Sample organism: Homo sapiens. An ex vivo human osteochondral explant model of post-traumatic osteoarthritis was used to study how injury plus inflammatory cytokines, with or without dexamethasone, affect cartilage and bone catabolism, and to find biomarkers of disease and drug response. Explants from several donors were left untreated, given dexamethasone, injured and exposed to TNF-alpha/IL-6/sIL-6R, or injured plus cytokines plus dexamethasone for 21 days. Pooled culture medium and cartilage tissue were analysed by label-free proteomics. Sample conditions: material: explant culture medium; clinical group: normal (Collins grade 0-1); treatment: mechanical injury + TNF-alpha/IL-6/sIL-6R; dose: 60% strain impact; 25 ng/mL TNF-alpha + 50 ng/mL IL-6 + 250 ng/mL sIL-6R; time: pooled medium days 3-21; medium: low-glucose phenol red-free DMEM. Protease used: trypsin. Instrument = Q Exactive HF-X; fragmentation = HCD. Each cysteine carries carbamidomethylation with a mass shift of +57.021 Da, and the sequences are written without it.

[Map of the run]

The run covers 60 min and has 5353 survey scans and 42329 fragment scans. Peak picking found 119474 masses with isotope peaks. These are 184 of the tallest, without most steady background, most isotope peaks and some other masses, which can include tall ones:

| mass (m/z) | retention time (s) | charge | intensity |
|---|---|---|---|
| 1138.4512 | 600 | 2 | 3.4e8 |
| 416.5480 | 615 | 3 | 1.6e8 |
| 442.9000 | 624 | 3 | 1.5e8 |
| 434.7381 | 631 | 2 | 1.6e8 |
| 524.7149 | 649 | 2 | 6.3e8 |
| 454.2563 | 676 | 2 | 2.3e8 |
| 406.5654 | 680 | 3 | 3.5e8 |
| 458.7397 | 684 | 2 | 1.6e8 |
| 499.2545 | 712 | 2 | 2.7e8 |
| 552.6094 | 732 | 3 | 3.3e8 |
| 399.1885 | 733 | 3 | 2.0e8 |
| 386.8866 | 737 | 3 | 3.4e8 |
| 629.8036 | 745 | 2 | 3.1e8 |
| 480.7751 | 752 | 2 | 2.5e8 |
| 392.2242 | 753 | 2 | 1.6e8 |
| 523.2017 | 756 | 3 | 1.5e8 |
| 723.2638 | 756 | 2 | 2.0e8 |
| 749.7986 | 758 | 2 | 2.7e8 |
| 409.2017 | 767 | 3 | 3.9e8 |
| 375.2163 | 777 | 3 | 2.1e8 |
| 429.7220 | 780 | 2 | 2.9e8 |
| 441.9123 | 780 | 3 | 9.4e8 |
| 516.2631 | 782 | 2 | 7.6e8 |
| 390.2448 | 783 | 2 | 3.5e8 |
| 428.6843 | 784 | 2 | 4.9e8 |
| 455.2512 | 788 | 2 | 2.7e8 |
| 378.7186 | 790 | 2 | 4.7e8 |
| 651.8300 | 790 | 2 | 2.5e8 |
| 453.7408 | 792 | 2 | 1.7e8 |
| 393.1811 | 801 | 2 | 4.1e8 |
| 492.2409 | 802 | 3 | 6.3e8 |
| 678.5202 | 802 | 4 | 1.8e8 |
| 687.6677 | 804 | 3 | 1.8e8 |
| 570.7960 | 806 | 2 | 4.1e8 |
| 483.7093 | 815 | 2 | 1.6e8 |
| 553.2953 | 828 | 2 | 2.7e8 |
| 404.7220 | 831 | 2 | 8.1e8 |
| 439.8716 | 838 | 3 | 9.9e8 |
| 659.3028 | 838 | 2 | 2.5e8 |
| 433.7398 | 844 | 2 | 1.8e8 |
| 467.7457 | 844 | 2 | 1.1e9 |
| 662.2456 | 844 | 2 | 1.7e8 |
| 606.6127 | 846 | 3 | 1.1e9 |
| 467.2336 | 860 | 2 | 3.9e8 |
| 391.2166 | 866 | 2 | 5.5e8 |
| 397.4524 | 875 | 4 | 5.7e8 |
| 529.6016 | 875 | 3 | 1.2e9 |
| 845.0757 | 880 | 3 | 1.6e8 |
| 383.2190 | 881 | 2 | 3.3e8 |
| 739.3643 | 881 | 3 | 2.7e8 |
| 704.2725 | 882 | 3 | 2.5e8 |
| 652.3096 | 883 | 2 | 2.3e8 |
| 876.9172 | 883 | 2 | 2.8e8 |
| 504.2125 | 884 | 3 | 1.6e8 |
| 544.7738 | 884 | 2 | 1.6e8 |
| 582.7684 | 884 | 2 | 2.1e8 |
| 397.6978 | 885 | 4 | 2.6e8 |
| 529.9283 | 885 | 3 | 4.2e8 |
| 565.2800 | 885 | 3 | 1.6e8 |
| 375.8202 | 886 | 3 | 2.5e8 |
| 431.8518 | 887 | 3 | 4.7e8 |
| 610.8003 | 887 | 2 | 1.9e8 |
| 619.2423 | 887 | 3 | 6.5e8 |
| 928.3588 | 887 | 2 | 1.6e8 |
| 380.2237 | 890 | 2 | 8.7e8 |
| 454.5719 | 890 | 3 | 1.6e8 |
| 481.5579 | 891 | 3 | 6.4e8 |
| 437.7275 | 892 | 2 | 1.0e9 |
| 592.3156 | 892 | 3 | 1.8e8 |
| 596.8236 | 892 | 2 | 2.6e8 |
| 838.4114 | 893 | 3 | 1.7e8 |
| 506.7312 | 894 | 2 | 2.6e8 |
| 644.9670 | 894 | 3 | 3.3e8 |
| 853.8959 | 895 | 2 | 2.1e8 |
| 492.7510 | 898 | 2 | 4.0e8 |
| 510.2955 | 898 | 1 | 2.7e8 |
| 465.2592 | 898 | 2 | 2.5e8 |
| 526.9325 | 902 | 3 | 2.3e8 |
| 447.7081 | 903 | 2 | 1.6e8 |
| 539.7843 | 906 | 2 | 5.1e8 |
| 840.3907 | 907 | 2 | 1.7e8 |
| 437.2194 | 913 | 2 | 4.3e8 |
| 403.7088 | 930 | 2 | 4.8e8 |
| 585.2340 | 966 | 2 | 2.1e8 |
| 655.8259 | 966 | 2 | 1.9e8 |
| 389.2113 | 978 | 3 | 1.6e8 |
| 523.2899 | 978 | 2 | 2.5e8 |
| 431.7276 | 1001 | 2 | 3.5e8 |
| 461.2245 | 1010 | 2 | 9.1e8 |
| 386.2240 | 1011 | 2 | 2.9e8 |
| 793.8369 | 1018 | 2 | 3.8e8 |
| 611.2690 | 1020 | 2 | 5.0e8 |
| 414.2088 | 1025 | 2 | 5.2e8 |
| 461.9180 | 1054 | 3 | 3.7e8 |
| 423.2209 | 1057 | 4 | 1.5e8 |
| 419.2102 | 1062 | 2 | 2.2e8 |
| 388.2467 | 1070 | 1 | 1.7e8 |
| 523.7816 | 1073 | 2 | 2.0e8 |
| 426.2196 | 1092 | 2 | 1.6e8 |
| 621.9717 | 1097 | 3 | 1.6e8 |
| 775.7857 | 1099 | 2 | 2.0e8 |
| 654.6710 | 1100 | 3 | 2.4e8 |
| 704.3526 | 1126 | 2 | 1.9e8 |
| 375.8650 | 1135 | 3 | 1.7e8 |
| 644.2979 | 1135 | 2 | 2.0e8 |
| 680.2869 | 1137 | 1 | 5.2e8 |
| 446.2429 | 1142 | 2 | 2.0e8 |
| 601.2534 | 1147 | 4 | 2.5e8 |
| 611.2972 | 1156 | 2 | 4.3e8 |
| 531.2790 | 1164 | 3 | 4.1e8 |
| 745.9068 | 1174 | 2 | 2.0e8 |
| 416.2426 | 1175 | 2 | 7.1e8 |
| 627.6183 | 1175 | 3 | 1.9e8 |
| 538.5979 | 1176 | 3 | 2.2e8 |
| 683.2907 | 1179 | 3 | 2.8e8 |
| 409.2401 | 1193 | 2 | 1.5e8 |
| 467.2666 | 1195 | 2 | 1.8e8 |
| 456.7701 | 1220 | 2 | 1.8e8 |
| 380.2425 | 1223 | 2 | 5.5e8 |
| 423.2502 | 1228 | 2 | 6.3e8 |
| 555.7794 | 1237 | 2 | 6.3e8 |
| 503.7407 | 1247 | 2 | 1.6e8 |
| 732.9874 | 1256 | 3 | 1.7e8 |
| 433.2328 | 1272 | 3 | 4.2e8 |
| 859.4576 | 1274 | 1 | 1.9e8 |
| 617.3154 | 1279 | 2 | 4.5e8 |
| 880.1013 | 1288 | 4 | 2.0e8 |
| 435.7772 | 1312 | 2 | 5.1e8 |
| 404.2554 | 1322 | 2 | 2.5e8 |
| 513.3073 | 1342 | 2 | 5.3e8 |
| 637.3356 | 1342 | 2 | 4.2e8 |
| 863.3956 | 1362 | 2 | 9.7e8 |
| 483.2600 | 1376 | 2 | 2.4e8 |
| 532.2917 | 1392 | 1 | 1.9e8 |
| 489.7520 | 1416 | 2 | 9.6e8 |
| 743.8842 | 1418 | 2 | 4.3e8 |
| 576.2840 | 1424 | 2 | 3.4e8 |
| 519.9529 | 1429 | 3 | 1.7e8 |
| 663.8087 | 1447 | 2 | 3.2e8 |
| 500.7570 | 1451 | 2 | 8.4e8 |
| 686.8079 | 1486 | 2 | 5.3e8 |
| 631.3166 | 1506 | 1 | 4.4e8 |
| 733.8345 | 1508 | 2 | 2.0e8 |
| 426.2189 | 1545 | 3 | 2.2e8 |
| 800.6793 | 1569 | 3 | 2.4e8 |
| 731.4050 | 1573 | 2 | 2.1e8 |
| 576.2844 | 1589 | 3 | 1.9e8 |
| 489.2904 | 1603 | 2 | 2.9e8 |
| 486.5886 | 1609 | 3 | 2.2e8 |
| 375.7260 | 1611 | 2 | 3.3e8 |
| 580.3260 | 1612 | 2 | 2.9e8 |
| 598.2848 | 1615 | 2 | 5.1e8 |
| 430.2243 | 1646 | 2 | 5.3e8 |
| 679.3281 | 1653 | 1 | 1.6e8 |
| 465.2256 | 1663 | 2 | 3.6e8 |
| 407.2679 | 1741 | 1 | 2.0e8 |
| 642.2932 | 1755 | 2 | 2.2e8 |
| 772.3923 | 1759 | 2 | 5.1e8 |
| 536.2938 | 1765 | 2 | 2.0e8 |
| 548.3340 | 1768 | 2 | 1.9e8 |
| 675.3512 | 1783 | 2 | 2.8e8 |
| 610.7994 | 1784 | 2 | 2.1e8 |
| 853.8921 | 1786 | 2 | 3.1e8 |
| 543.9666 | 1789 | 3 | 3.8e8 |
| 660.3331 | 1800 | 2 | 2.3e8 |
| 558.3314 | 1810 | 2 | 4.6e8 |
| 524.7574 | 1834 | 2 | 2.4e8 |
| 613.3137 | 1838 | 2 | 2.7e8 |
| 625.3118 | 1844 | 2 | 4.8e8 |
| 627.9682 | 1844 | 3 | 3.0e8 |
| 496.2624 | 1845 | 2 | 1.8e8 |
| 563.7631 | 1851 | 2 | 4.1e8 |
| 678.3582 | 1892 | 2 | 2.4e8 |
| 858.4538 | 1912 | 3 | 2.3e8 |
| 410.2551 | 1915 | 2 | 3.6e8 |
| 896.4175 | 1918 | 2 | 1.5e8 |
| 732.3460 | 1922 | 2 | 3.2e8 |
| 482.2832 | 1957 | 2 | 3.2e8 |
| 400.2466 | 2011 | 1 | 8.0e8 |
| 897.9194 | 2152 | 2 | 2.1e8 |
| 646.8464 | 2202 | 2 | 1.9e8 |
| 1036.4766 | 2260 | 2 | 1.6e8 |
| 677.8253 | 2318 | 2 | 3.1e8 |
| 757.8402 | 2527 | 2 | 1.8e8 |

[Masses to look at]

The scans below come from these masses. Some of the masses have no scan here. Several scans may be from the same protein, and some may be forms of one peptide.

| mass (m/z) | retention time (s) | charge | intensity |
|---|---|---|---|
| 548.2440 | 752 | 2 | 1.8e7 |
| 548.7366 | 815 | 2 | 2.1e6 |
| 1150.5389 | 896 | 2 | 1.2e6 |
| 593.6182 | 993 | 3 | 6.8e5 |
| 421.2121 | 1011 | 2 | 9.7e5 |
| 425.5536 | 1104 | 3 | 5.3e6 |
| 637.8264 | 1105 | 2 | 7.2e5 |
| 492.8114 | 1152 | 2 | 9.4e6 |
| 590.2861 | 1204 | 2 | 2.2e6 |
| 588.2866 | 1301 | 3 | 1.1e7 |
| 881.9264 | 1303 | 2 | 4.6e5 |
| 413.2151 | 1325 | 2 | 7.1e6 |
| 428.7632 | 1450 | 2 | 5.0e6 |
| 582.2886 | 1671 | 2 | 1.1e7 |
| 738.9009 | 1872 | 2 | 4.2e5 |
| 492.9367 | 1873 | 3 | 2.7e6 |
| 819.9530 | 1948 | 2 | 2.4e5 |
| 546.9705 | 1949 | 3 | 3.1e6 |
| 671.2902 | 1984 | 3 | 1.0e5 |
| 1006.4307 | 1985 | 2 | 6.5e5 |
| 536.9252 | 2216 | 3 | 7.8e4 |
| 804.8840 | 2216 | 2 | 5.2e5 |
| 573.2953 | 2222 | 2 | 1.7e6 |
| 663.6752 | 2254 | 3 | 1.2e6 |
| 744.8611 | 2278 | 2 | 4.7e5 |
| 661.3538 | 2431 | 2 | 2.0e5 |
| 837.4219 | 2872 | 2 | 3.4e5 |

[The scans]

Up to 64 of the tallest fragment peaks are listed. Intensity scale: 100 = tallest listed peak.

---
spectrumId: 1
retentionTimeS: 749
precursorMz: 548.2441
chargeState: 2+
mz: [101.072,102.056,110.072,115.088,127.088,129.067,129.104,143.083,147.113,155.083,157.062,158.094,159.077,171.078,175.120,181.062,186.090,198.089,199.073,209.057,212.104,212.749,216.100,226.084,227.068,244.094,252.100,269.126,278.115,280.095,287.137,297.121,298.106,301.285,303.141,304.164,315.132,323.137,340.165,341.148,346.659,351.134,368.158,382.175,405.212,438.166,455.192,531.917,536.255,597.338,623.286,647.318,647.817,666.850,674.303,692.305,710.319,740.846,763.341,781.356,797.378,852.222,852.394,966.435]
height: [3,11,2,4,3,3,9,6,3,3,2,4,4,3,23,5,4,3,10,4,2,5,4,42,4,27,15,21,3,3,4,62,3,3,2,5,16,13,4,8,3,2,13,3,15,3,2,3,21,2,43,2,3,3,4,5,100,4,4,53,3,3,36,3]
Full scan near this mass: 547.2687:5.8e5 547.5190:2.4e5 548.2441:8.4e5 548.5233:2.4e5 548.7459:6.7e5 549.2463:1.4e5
Peptide candidates:
  ENAASSMTER (confidence 99%)
Peak assignments:
- 710.319: y6
- 297.121: b3-18
- 781.356: y7
- 623.286: y5
- 226.084: b2-18
- 852.394: y8
- 244.094: b2
- 175.120: y1
- 536.255: y4
- 315.132: b3
- 405.212: y3
- 368.158: b4-18
- 102.056: a1
- 143.083: int. AA
- 304.164: y2
- 692.305: y6-18
- 158.094: y1-17
- 763.341: y7-18
- 216.100: a2
- 115.088: int. AA-28
- 159.077: int. AS
- 227.068: b2-17
- 186.090: int. NA
- 287.137: a3
- 382.175: y7-18^2+
- 966.435: y9
- 346.659: y6-18^2+
- 298.106: b3-17
- 455.192: b5-18
- 303.141: y5-18^2+

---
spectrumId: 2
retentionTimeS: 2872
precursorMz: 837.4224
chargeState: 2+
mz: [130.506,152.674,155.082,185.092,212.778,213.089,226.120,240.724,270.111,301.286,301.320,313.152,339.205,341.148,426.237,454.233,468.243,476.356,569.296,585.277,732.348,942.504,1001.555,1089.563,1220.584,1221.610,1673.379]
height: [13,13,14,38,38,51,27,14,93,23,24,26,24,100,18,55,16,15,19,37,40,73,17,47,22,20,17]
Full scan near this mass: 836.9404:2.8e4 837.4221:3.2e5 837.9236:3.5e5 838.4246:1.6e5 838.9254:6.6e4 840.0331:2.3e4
Peptide candidates:
  DPGALMFPIYTYTGK (confidence 99%)
Peak assignments:
- 341.148: b4
- 270.111: b3
- 942.504: y8
- 454.233: b5
- 213.089: b2
- 1089.563: y9
- 732.348: b7
- 185.092: a2
- 585.277: b6
- 226.120: int. PGA
- 313.152: a4
- 339.205: int. PGAL
- 1220.584: y10
- 569.296: y5
- 426.237: a5
- 468.243: y4
- 155.082: int. PG

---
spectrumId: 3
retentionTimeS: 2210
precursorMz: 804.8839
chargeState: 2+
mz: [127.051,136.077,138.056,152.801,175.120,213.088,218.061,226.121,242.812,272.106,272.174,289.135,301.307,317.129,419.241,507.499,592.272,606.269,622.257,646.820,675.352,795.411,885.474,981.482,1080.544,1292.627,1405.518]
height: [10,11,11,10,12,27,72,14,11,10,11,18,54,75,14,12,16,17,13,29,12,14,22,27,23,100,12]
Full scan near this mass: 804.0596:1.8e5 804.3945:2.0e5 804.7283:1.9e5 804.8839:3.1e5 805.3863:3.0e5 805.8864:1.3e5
Peptide candidates:
  CGVPDVGEYNVFPR (confidence 99%)
Peak assignments:
- 1292.627: y11
- 317.129: b3
- 218.061: b2
- 646.820: y11^2+
- 213.088: int. PD
- 981.482: y8
- 1080.544: y9
- 289.135: a3
- 795.411: y6
- 419.241: y3
- 175.120: y1
- 136.077: imm. Y
- 272.174: y2

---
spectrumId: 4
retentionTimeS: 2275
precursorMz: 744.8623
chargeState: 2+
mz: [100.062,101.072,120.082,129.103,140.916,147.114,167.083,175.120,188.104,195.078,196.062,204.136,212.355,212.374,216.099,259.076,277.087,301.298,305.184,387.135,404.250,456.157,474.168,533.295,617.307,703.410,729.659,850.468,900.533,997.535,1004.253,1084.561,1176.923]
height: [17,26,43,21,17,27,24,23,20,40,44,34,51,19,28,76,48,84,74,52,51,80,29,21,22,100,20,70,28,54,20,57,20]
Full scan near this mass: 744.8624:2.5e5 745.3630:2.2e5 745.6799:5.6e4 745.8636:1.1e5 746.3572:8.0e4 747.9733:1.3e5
Peptide candidates:
  EM(ox)QSFFGLEVTGK (confidence 99%)
Peak assignments:
- 703.410: y7
- 259.076: b2-18
- 305.184: y3
- 850.468: y8
- 1084.561: y10
- 997.535: y9
- 387.135: b3-18
- 404.250: y4
- 277.087: b2
- 120.082: imm. F
- 204.136: y2
- 474.168: b4-18
- 216.099: int. QS
- 147.114: y1
- 101.072: imm. Q
- 533.295: y5
- 129.103: y1-18
- 188.104: int. QS-28

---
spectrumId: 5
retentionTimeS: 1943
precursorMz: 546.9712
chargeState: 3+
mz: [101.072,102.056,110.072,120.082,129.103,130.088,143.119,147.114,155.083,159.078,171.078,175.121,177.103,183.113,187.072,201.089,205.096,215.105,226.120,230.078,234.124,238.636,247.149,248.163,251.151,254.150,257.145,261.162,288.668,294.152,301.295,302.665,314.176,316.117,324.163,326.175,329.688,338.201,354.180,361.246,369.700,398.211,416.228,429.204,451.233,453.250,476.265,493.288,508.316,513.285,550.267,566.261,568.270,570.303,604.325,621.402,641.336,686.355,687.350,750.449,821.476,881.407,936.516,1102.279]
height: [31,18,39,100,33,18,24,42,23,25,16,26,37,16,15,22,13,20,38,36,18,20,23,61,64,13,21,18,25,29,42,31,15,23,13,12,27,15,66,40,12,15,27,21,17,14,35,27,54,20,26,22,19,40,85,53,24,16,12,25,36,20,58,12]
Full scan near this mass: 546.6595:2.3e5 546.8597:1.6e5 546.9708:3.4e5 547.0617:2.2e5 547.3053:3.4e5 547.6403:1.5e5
Peptide candidates:
  LHPQQVDAELFLTK (confidence 99%)
Peak assignments:
- 120.082: imm. F
- 604.325: b5
- 354.180: int. PQQ
- 251.151: b2
- 248.163: y2
- 936.516: y8
- 508.316: y4
- 621.402: y5
- 147.114: y1
- 361.246: y3
- 110.072: imm. H
- 226.120: int. PQ
- 821.476: y7
- 476.265: b4
- 129.103: y1-18
- 302.665: b5^2+
- 101.072: imm. Q
- 294.152: b5-17^2+
- 750.449: y6
- 159.078: int. DA-28
- 316.117: int. DAE
- 201.089: int. AE
- 429.204: int. DAEL
- 215.105: int. VD
- 238.636: b4^2+
- 130.088: y1-17
- 102.056: imm. E
- 261.162: int. LF
- 187.072: int. DA
- 453.250: int. PQQV

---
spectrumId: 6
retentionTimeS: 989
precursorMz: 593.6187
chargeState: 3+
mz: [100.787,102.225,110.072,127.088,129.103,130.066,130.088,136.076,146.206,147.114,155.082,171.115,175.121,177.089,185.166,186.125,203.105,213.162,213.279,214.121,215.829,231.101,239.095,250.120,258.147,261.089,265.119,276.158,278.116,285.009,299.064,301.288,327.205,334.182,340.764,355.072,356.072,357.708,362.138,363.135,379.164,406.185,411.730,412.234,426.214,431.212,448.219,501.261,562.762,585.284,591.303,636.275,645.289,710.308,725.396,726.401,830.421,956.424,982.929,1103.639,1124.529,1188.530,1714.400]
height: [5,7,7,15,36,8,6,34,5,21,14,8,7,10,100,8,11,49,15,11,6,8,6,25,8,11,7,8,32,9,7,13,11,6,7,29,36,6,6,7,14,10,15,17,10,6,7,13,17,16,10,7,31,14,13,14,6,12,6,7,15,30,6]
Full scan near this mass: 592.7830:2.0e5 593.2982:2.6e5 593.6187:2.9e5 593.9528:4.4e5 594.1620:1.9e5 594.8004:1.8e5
Peptide candidates:
  IVNYTPDM(ox)THSEVEK (confidence 99%)
Peak assignments:
- 185.166: a2
- 213.162: b2
- 129.103: y1-18
- 136.076: imm. Y
- 645.289: y11^2+
- 1188.530: b10
- 147.114: y1
- 1124.529: y10-64
- 379.164: int. NYT
- 327.205: b3
- 591.303: b5
- 276.158: y2
- 258.147: y2-18
- 130.066: y2-17^2+
- 636.275: y11-18^2+
- 110.072: imm. H
- 130.088: y1-17

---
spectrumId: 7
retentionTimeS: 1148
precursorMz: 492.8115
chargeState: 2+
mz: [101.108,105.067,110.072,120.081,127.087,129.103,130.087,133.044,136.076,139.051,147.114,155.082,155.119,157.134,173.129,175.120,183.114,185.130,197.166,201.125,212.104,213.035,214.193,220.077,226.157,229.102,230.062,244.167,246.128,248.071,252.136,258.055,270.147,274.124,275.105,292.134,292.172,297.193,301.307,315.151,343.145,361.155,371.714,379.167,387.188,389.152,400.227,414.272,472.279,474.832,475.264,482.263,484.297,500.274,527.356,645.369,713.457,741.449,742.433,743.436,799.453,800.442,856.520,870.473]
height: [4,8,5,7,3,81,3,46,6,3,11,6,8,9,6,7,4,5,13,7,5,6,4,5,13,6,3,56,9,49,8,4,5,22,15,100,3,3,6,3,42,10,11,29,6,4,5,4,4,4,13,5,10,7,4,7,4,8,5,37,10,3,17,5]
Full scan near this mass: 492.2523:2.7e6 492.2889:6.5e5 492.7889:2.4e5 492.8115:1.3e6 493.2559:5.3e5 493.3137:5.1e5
Peptide candidates:
  KISELGLPK (confidence 99%)
Peak assignments:
- 129.103: y1-18
- 244.167: y2
- 743.436: y7
- 856.520: y8
- 226.157: y2-18
- 147.114: y1
- 484.297: precursor-17^2+
- 741.449: b7
- 527.356: y5
- 214.193: a2
- 713.457: a7
- 101.108: a1
- 414.272: y4
- 130.087: y1-17

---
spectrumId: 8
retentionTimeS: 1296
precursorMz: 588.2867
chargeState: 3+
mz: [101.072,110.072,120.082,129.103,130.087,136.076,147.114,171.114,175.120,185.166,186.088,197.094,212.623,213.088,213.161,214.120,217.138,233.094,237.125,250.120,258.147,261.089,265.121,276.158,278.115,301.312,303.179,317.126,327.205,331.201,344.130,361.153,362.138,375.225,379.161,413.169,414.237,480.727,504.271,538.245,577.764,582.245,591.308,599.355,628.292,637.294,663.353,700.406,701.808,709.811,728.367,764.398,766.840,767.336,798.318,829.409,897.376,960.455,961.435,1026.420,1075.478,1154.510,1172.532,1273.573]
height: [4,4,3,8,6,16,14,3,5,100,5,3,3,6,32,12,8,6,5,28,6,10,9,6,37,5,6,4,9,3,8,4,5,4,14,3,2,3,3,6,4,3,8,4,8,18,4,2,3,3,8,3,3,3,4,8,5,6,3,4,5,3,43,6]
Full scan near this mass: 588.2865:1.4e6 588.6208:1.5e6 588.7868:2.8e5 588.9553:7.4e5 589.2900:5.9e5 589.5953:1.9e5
Compared with scan 6, this peptide measures about 16.00 Da lighter. Recurring here: that scan's b2, b3, b5, y1 and y2. Shifted by that mass, divided by the ion's charge: that scan's b10 to 1172.532, y11^2+ to 637.294.
Peptide candidates:
  IVNYTPDMTHSEVEK (confidence 99%)
Peak assignments:
- 185.166: a2
- 1172.532: b10
- 278.115: int. NY
- 213.161: b2
- 250.120: int. NY-28
- 637.294: y11^2+
- 136.076: imm. Y
- 147.114: y1
- 379.161: int. NYT
- 214.120: int. VN
- 327.205: b3
- 265.121: int. YT
- 129.103: y1-18
- 591.308: b5
- 728.367: y6
- 628.292: y11-18^2+
- 344.130: int. PDM
- 829.409: y7
- 130.087: y1-17
- 258.147: y2-18
- 538.245: y9^2+
- 276.158: y2
- 1273.573: y11
- 960.455: y8
- 213.088: int. PD
- 1075.478: y9
- 237.125: int. YT-28
- 577.764: b10-18^2+
- 361.153: int. NYT-18
- 375.225: y3
- 110.072: imm. H
- 480.727: y8^2+
- 767.336: y13-17^2+
- 1154.510: y10-18
- 766.840: y13-18^2+
- 504.271: y4
- 709.811: y12-18^2+

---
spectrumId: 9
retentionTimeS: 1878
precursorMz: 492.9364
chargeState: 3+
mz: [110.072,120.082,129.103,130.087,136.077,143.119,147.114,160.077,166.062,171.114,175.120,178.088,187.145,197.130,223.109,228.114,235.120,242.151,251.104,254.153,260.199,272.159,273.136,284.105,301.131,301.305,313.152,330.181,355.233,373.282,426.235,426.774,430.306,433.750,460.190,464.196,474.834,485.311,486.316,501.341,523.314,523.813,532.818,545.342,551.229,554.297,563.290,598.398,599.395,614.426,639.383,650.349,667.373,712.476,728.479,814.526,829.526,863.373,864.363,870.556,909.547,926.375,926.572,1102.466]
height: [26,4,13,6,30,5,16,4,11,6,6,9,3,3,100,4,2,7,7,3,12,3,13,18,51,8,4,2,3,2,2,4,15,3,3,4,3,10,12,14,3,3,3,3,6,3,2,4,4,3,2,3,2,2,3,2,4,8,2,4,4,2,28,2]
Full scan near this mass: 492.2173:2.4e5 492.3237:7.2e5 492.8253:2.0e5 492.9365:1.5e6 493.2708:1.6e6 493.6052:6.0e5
Peptide candidates:
  SYYHPTNLAGILK (confidence 99%)
Peak assignments:
- 223.109: a2
- 301.131: int. YH
- 136.077: imm. Y
- 926.572: y9
- 110.072: imm. H
- 147.114: y1
- 430.306: y4
- 501.341: y5
- 129.103: y1-18
- 273.136: int. YH-28
- 260.199: y2
- 863.373: b7
- 251.104: b2
- 242.151: int. LAG
- 130.087: y1-17
- 171.114: int. GI
- 551.229: b4
- 143.119: int. GI-28
- 464.196: int. YYH
- 909.547: y9-17
- 829.526: y8
- 313.152: int. PTN
- 554.297: int. PTNLAG
- 523.813: y10-17^2+
- 728.479: y7
- 523.314: y10-18^2+
- 355.233: int. LAGI
- 187.145: y3^2+
- 614.426: y6
- 235.120: int. HP
- 373.282: y3
- 426.235: int. PTNL

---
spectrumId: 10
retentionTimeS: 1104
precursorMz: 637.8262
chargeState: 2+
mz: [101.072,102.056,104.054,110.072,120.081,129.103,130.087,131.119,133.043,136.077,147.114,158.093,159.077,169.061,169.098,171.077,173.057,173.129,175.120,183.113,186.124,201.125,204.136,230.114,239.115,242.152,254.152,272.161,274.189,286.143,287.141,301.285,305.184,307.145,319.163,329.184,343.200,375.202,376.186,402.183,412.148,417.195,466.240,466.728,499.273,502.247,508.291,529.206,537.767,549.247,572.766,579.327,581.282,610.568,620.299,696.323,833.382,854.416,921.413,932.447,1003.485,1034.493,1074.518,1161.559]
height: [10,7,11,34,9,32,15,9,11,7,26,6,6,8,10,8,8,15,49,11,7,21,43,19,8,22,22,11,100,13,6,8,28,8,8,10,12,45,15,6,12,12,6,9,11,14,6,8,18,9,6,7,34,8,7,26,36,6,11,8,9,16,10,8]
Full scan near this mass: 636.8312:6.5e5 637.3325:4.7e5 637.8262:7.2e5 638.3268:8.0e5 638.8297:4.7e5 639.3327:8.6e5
Peptide candidates:
  ISAAVHFEDTGK (confidence 99%)
Peak assignments:
- 204.136: y2
- 833.382: y7
- 110.072: imm. H
- 581.282: y11^2+
- 129.103: y1-18
- 305.184: y3
- 696.323: y6
- 147.114: y1
- 254.152: b3-18
- 242.152: int. AAV
- 201.125: b2
- 230.114: int. SAA
- 537.767: y10^2+
- 173.129: a2
- 130.087: y1-17
- 502.247: y9^2+
- 343.200: b4
- 417.195: y7^2+
- 272.161: b3
- 183.113: b2-18
- 1074.518: y10
- 329.184: int. SAAV
- 466.728: y8^2+
- 120.081: imm. F
- 1003.485: y9
- 1161.559: y11
- 932.447: y8
- 529.206: int. HFED
- 186.124: y2-18
- 102.056: imm. E
- 579.327: b6
- 572.766: y11-17^2+
- 159.077: int. SA

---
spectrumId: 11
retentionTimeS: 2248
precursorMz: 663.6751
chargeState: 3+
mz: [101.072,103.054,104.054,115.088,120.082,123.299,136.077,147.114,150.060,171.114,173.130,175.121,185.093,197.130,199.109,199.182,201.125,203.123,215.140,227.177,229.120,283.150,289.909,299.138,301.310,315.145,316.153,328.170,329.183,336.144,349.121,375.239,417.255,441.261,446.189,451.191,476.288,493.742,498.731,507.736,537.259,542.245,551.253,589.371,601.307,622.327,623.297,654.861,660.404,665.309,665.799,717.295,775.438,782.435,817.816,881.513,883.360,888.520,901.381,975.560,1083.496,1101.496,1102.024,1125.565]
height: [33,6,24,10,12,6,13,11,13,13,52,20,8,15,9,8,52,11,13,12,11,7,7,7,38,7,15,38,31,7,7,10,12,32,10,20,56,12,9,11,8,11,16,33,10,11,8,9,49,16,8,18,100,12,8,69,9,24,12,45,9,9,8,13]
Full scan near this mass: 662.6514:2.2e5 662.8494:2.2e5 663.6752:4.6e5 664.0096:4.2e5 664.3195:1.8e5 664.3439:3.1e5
Peptide candidates:
  TPDKCDPSLSLDAITSLR (confidence 99%)
Peak assignments:
- 775.438: y7
- 476.288: y4
- 173.130: int. SL-28
- 201.125: int. SL
- 660.404: y6
- 975.560: y9
- 589.371: y5
- 888.520: y8
- 175.121: y1
- 451.191: b8^2+
- 717.295: b6
- 665.309: b12^2+
- 551.253: b10^2+
- 197.130: int. IT-18
- 316.153: int. SLD
- 215.140: int. IT
- 171.114: a2
- 901.381: b8
- 229.120: int. LD
- 507.736: b9^2+
- 542.245: b10-18^2+
- 375.239: y3
- 1101.496: b10
- 199.109: b2
- 883.360: b8-18
- 1083.496: b10-18
- 498.731: b9-18^2+
- 185.093: int. PS

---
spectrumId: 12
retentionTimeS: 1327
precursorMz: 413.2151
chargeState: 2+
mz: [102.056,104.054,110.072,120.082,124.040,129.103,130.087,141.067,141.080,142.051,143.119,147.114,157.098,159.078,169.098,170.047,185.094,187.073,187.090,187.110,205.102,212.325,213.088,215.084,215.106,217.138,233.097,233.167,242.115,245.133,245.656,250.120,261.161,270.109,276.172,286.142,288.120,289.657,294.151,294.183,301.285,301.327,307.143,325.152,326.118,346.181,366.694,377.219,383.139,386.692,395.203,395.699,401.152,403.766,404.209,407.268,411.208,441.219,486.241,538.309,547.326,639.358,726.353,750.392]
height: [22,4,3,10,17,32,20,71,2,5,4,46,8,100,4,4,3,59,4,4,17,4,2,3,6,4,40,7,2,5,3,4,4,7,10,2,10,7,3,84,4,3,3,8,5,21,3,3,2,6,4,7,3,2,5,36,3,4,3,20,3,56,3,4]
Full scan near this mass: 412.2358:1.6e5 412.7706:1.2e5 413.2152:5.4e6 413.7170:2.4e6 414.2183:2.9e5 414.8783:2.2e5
Peptide candidates:
  GETMIFK (confidence 95%)
Peak assignments:
- 159.078: a2
- 294.183: y2
- 187.073: b2
- 639.358: y5
- 147.114: y1
- 233.097: int. TM
- 407.268: y3
- 129.103: y1-18
- 102.056: imm. E
- 346.181: int. TMI
- 130.087: y1-17
- 538.309: y4
- 205.102: int. TM-28
- 276.172: y2-18
- 288.120: b3
- 120.082: imm. F
- 233.167: int. IF-28
- 270.109: b3-18
- 404.209: precursor-18^2+
- 245.133: int. MI
- 750.392: y6-18
- 217.138: int. MI-28
- 261.161: int. IF
- 104.054: imm. M
- 401.152: b4-18
- 215.084: int. TM-18

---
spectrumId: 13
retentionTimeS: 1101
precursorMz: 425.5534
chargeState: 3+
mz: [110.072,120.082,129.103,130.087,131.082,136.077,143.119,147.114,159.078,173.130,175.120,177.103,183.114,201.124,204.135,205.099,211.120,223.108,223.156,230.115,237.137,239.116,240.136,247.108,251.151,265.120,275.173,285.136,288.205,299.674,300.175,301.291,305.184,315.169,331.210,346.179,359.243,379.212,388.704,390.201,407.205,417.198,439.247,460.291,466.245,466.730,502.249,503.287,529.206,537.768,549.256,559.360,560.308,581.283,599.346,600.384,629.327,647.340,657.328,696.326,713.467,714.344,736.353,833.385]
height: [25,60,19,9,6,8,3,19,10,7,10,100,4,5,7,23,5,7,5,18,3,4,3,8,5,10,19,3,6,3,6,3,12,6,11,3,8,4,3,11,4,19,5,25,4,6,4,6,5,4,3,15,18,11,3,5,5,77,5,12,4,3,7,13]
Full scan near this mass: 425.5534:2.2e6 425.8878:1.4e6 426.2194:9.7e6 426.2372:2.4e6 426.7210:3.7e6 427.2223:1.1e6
The same neutral mass as scan 10, in a different charge state and at about the same time. Shared peaks include that scan's y3, y6, y7, y7^2+, y8^2+, y9^2+, y10^2+ and y11^2+.
Peptide candidates:
  ISAAVHFEDTGK (confidence 99%)
Peak assignments:
- 120.082: imm. F
- 110.072: imm. H
- 417.198: y7^2+
- 129.103: y1-18
- 147.114: y1
- 230.115: int. SAA
- 833.385: y7
- 305.184: y3
- 696.326: y6
- 581.283: y11^2+
- 130.087: y1-17
- 173.130: a2
- 204.135: y2
- 466.730: y8^2+
- 201.124: b2
- 529.206: int. HFED
- 537.768: y10^2+
- 502.249: y9^2+
- 379.212: int. AAVH
- 183.114: b2-18
- 549.256: y5
Another precursor seems to contribute: GFSGLDGAK, 2+, precursor 426.22. Ions: b2 205.099, y3 275.173, y4 390.201, y5 503.287, y6 560.308, y7 647.340

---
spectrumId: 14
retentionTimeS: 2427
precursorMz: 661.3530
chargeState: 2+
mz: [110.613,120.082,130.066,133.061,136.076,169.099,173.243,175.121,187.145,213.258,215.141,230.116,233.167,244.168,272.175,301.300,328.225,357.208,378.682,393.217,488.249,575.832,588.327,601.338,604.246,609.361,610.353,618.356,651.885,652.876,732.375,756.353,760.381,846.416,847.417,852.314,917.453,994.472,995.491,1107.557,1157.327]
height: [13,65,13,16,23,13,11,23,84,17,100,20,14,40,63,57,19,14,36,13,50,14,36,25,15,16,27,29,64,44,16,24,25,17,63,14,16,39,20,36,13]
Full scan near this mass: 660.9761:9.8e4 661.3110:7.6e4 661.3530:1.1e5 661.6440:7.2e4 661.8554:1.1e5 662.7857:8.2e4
Peptide candidates:
  TLLFSGN(deam)QVWR (confidence 95%)
Peak assignments:
- 215.141: b2
- 187.145: a2
- 120.082: imm. F
- 847.417: y7
- 994.472: y8
- 588.327: y4
- 1107.557: y9
- 601.338: b6-18
- 760.381: y6
- 175.121: y1
- 328.225: b3

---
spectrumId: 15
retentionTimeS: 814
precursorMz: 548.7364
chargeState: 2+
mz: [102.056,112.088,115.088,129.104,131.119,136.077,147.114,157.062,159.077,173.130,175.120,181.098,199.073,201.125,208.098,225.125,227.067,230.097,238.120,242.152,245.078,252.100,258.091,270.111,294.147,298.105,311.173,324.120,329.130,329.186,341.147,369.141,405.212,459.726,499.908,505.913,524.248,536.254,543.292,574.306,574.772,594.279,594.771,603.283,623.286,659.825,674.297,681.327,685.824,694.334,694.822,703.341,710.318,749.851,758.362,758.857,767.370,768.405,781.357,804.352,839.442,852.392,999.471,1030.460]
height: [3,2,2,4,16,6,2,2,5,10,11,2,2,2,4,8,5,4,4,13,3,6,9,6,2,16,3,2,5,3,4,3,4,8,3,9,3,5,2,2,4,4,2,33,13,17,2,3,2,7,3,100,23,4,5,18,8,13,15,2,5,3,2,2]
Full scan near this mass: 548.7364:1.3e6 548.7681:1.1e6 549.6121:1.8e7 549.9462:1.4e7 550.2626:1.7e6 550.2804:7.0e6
Compared with scan 1, this peptide measures about 0.98 Da heavier. Shared peaks include that scan's y1, y3, y4, y5, y6, y7 and y8. Moved by the same mass: scan 1's b2 to 245.078.
Peptide candidates:
  EN(deam)AASSMTER (confidence 98%)
Peak assignments:
- 710.318: y6
- 298.105: b3-18
- 781.357: y7
- 623.286: y5
- 175.120: y1
- 536.254: y4
- 227.067: b2-18
- 405.212: y3
- 369.141: b4-18
- 245.078: b2
- 102.056: a1
- 852.392: y8
- 112.088: imm. R-17

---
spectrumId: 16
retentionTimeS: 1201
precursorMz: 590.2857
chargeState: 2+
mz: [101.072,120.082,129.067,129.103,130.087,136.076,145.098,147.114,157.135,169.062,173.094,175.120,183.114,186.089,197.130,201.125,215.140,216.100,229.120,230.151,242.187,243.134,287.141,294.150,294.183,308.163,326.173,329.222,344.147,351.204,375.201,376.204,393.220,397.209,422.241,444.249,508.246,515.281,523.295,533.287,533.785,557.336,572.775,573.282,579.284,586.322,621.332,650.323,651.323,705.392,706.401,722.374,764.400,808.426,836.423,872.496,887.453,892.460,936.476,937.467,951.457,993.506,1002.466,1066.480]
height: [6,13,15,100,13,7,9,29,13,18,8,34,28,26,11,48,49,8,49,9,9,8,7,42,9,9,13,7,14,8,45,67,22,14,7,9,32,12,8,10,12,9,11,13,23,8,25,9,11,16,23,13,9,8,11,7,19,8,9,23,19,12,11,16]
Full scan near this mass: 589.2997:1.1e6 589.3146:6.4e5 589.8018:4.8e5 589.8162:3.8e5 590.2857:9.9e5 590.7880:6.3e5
Peptide candidates:
  LDDNTLDVM(ox)K (confidence 99%)
Peak assignments:
- 129.103: y1-18
- 229.120: b2
- 201.125: a2
- 294.150: y2
- 508.246: y4
- 147.114: y1
- 621.332: y5
- 393.220: y3
- 887.453: y8-64
- 951.457: y8
- 1066.480: y9
- 344.147: b3
- 130.087: y1-17
- 722.374: y6
- 836.423: y7
- 444.249: y4-64
- 557.336: y5-64
- 230.151: y2-64
- 329.222: y3-64

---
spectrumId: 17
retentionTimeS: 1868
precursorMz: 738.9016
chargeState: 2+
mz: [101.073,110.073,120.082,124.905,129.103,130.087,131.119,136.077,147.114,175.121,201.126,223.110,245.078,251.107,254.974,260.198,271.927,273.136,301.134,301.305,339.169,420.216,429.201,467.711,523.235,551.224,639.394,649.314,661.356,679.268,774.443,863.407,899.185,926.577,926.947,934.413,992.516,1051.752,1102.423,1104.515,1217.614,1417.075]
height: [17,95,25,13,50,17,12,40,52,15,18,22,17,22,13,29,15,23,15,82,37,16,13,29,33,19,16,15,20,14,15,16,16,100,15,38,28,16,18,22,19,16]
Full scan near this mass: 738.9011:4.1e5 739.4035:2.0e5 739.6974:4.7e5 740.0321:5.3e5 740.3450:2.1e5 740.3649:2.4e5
Same neutral mass as scan 9, at another charge and at about the same time. Recurring here: scan 9's b2, b4, y1, y2 and y9.
Peptide candidates:
  SYYHPTNLAGILK (confidence 90%)
Peak assignments:
- 926.577: y9
- 110.073: imm. H
- 147.114: y1
- 129.103: y1-18
- 136.077: imm. Y
- 523.235: a4
- 260.198: y2
- 251.107: b2
- 223.110: a2
- 1104.515: b10
- 551.224: b4
- 1217.614: b11
- 130.087: y1-17

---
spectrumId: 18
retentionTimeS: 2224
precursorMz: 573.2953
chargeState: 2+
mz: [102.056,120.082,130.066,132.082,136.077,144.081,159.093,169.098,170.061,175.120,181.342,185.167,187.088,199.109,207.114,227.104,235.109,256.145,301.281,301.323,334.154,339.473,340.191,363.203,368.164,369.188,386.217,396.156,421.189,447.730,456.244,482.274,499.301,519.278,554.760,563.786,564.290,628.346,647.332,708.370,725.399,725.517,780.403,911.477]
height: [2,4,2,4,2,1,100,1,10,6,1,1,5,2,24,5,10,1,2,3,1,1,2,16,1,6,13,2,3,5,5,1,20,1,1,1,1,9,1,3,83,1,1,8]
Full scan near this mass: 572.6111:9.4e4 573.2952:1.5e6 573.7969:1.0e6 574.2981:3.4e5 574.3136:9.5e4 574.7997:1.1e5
Peptide candidates:
  SFWPELPNR (confidence 99%)
Peak assignments:
- 159.093: imm. W
- 725.399: y6
- 207.114: a2
- 499.301: y4
- 363.203: y6^2+
- 386.217: y3
- 235.109: b2
- 628.346: y5
- 911.477: y7
- 175.120: y1
- 369.188: y3-17
- 447.730: y7-17^2+
- 227.104: int. PE
- 456.244: y7^2+
- 120.082: imm. F
- 708.370: y6-17
- 421.189: b3
- 340.191: int. PEL
- 199.109: int. PE-28
- 102.056: imm. E
- 334.154: int. FW
- 564.290: precursor-18^2+
- 482.274: y4-17

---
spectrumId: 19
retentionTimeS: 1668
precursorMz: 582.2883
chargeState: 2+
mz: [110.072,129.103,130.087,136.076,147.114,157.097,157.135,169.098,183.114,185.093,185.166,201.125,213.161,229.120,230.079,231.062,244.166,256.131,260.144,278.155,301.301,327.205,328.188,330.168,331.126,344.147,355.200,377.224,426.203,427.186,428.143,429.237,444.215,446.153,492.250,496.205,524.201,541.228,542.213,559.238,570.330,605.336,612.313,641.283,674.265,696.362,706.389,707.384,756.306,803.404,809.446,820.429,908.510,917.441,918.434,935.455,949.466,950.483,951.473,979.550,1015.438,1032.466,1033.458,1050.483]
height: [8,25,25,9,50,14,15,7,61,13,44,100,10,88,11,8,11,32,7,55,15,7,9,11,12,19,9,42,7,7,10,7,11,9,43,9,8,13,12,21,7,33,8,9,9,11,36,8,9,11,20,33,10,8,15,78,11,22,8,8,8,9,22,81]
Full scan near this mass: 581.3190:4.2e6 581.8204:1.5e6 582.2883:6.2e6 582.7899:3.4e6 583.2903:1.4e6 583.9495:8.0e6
Compared with scan 16, the neutral mass is about 15.99 Da lighter. Shared peaks include scan 16's b2, b3 and y1. Moved by the same mass: scan 16's y2 to 278.155, y3 to 377.224, y4 to 492.250, y5 to 605.336, y6 to 706.389.
Peptide candidates:
  LDDNTLDVMK (confidence 99%)
Peak assignments:
- 201.125: a2
- 229.120: b2
- 1050.483: y9
- 935.455: y8
- 278.155: y2
- 147.114: y1
- 492.250: y4
- 377.224: y3
- 706.389: y6
- 820.429: y7
- 605.336: y5
- 129.103: y1-18
- 130.087: y1-17
- 1033.458: y9-17
- 559.238: b5
- 344.147: b3
- 918.434: y8-17
- 541.228: b5-18
- 331.126: int. DNT
- 542.213: b5-17
- 803.404: y7-17
- 330.168: int. TLD
- 230.079: int. DN
- 446.153: int. DDNT
- 328.188: int. LDV
- 1032.466: y9-18
- 917.441: y8-18
- 231.062: int. DD
- 429.237: int. TLDV
- 260.144: y2-18
Another precursor seems to contribute: SPAVITGLYDK, 2+, precursor 582.32. Ions: b2 185.093, b3 256.131, b4 355.200, y6 696.362, y7 809.446, y8 908.510, y9 979.550

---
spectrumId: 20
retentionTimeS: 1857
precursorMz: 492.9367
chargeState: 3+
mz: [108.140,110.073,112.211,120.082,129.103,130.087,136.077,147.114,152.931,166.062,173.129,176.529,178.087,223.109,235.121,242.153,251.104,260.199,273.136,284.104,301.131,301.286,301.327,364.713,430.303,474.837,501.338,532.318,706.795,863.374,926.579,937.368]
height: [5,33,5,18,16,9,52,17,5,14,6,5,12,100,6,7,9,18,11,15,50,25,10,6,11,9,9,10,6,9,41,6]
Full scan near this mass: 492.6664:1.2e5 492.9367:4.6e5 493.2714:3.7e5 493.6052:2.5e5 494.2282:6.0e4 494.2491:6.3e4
Same neutral mass as scan 17, in a different charge state and at about the same time. Recurring here: scan 17's b2, y1, y2 and y9.
Peptide candidates:
  SYYHPTNLAGILK (confidence 99%)
Peak assignments:
- 223.109: a2
- 136.077: imm. Y
- 301.131: int. YH
- 926.579: y9
- 110.073: imm. H
- 260.199: y2
- 147.114: y1
- 129.103: y1-18
- 430.303: y4
- 273.136: int. YH-28
- 532.318: y10^2+
- 130.087: y1-17
- 863.374: b7
- 501.338: y5
- 251.104: b2
- 242.153: int. LAG
- 235.121: int. HP

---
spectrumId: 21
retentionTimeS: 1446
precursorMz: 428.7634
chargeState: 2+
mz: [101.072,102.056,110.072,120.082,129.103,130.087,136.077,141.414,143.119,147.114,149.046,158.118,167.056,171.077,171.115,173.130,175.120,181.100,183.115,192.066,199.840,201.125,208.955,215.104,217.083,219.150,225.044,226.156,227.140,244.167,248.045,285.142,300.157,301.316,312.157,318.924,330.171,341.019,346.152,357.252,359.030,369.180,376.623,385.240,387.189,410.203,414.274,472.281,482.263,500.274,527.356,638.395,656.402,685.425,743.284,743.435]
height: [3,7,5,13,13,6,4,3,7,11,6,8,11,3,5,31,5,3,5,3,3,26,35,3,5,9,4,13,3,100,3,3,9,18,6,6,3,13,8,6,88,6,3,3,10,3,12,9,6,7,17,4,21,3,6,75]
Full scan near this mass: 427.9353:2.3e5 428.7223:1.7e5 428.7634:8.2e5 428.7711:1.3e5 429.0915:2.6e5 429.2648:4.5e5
Compared with scan 7, this peptide measures about 128.10 Da lighter. Recurring here: scan 7's y1, y2, y4, y5 and y7.
Peptide candidates:
  ISELGLPK (confidence 99%)
Peak assignments:
- 244.167: y2
- 743.435: y7
- 173.130: a2
- 201.125: b2
- 656.402: y6
- 527.356: y5
- 226.156: y2-18
- 129.103: y1-18
- 414.274: y4
- 147.114: y1
- 387.189: int. SELG
- 472.281: a5
- 300.157: int. ELG
- 500.274: b5
- 143.119: int. LG-28
- 102.056: imm. E
- 130.087: y1-17
- 357.252: y3
- 312.157: b3-18
- 482.263: b5-18
- 183.115: b2-18
- 171.115: int. LG
- 217.083: int. SE
- 638.395: y6-18
- 330.171: b3
- 227.140: y2-17

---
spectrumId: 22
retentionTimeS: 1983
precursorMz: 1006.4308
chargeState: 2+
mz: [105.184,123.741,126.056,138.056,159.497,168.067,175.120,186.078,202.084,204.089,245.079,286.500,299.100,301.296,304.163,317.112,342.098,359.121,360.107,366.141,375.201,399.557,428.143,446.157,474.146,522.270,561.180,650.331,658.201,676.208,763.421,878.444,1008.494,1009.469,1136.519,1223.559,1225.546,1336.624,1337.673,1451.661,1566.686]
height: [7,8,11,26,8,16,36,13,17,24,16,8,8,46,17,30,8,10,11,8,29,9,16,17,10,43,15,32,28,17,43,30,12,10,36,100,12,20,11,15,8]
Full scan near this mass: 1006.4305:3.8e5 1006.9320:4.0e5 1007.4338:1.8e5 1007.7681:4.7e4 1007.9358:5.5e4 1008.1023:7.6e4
Peptide candidates:
  SGGDEDDLSEEDLQFAER (confidence 99%)
Peak assignments:
- 1223.559: y10
- 522.270: y4
- 763.421: y6
- 175.120: y1
- 1136.519: y9
- 650.331: y5
- 317.112: b4
- 878.444: y7
- 375.201: y3
- 658.201: b7-18
- 446.157: b5
- 676.208: b7
- 304.163: y2
- 202.084: b3
- 245.079: int. DE
- 428.143: b5-18
- 561.180: b6
- 1451.661: y12
- 360.107: int. DED
- 359.121: int. GGDE
- 299.100: b4-18
- 1566.686: y13
- 342.098: int. DED-18

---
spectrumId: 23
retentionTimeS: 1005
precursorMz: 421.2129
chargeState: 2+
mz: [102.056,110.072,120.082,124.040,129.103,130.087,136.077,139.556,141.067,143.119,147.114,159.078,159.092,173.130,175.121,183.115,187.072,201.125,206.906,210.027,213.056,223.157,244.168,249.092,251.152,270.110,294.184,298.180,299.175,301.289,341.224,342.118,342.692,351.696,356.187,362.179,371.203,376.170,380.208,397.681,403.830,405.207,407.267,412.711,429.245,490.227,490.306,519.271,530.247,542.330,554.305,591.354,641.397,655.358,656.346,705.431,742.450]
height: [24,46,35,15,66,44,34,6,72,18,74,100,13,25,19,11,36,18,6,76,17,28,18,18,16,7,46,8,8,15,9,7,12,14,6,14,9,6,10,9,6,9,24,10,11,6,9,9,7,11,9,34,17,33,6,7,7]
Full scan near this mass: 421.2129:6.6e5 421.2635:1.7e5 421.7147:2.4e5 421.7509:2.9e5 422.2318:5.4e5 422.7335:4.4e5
Relative to scan 12, the neutral mass is about 16.00 Da heavier. Shared peaks include that scan's b2, y1, y2 and y3. Shifted by that mass: that scan's y4 to 554.305, y5 to 655.358.
Peptide candidates:
  GETM(ox)IFK (confidence 99%)
Peak assignments:
- 159.078: a2
- 147.114: y1
- 129.103: y1-18
- 294.184: y2
- 130.087: y1-17
- 187.072: b2
- 120.082: imm. F
- 591.354: y5-64
- 655.358: y5
- 102.056: imm. E
- 407.267: y3
- 362.179: int. TM(ox)I
- 554.305: y4
- 490.306: y4-64
- 270.110: b3-18

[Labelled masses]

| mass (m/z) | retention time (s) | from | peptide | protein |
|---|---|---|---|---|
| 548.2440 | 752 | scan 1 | ENAASSMTER | MMP13 |
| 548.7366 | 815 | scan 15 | EN(deam)AASSMTER | MMP13 |
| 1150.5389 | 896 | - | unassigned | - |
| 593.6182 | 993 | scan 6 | IVNYTPDM(ox)THSEVEK | MMP13 |
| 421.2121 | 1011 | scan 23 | GETM(ox)IFK | MMP13 |
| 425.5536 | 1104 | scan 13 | ISAAVHFEDTGK | MMP13 |
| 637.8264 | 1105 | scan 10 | ISAAVHFEDTGK | MMP13 |
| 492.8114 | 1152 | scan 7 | KISELGLPK | MMP13 |
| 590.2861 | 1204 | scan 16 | LDDNTLDVM(ox)K | MMP13 |
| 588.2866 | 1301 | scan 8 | IVNYTPDMTHSEVEK | MMP13 |
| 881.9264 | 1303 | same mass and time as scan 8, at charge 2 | IVNYTPDMTHSEVEK | MMP13 |
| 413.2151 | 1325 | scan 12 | GETMIFK | MMP13 |
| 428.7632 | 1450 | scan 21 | ISELGLPK | MMP13 |
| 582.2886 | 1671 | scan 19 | LDDNTLDVMK | MMP13 |
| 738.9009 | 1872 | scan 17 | SYYHPTNLAGILK | MMP13 |
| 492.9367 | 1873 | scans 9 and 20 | SYYHPTNLAGILK | MMP13 |
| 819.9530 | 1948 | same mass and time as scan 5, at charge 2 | LHPQQVDAELFLTK | MMP13 |
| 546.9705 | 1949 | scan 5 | LHPQQVDAELFLTK | MMP13 |
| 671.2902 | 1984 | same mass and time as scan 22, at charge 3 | SGGDEDDLSEEDLQFAER | MMP13 |
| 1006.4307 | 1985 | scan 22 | SGGDEDDLSEEDLQFAER | MMP13 |
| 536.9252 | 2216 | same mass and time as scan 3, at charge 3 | CGVPDVGEYNVFPR | MMP13 |
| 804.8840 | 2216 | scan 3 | CGVPDVGEYNVFPR | MMP13 |
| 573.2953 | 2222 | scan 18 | SFWPELPNR | MMP13 |
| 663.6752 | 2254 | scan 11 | TPDKCDPSLSLDAITSLR | MMP13 |
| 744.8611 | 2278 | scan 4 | EM(ox)QSFFGLEVTGK | MMP13 |
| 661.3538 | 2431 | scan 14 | TLLFSGN(deam)QVWR | MMP13 |
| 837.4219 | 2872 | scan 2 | DPGALMFPIYTYTGK | MMP13 |

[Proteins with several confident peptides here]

- Scans 1, 2, 3, 4, 5, 6, 7, 8, 9, 10, 11, 12, 13, 14, 15, 16, 17, 18, 19, 20, 21, 22 and 23: 16 peptides of Collagenase 3 (MMP13, P45452). These scans cover residues 24-41, 45-67, 70-92, 96-109, 122-136, 235-249, 280-304, 311-333, 369-377 and 382-404 of its 471 residues.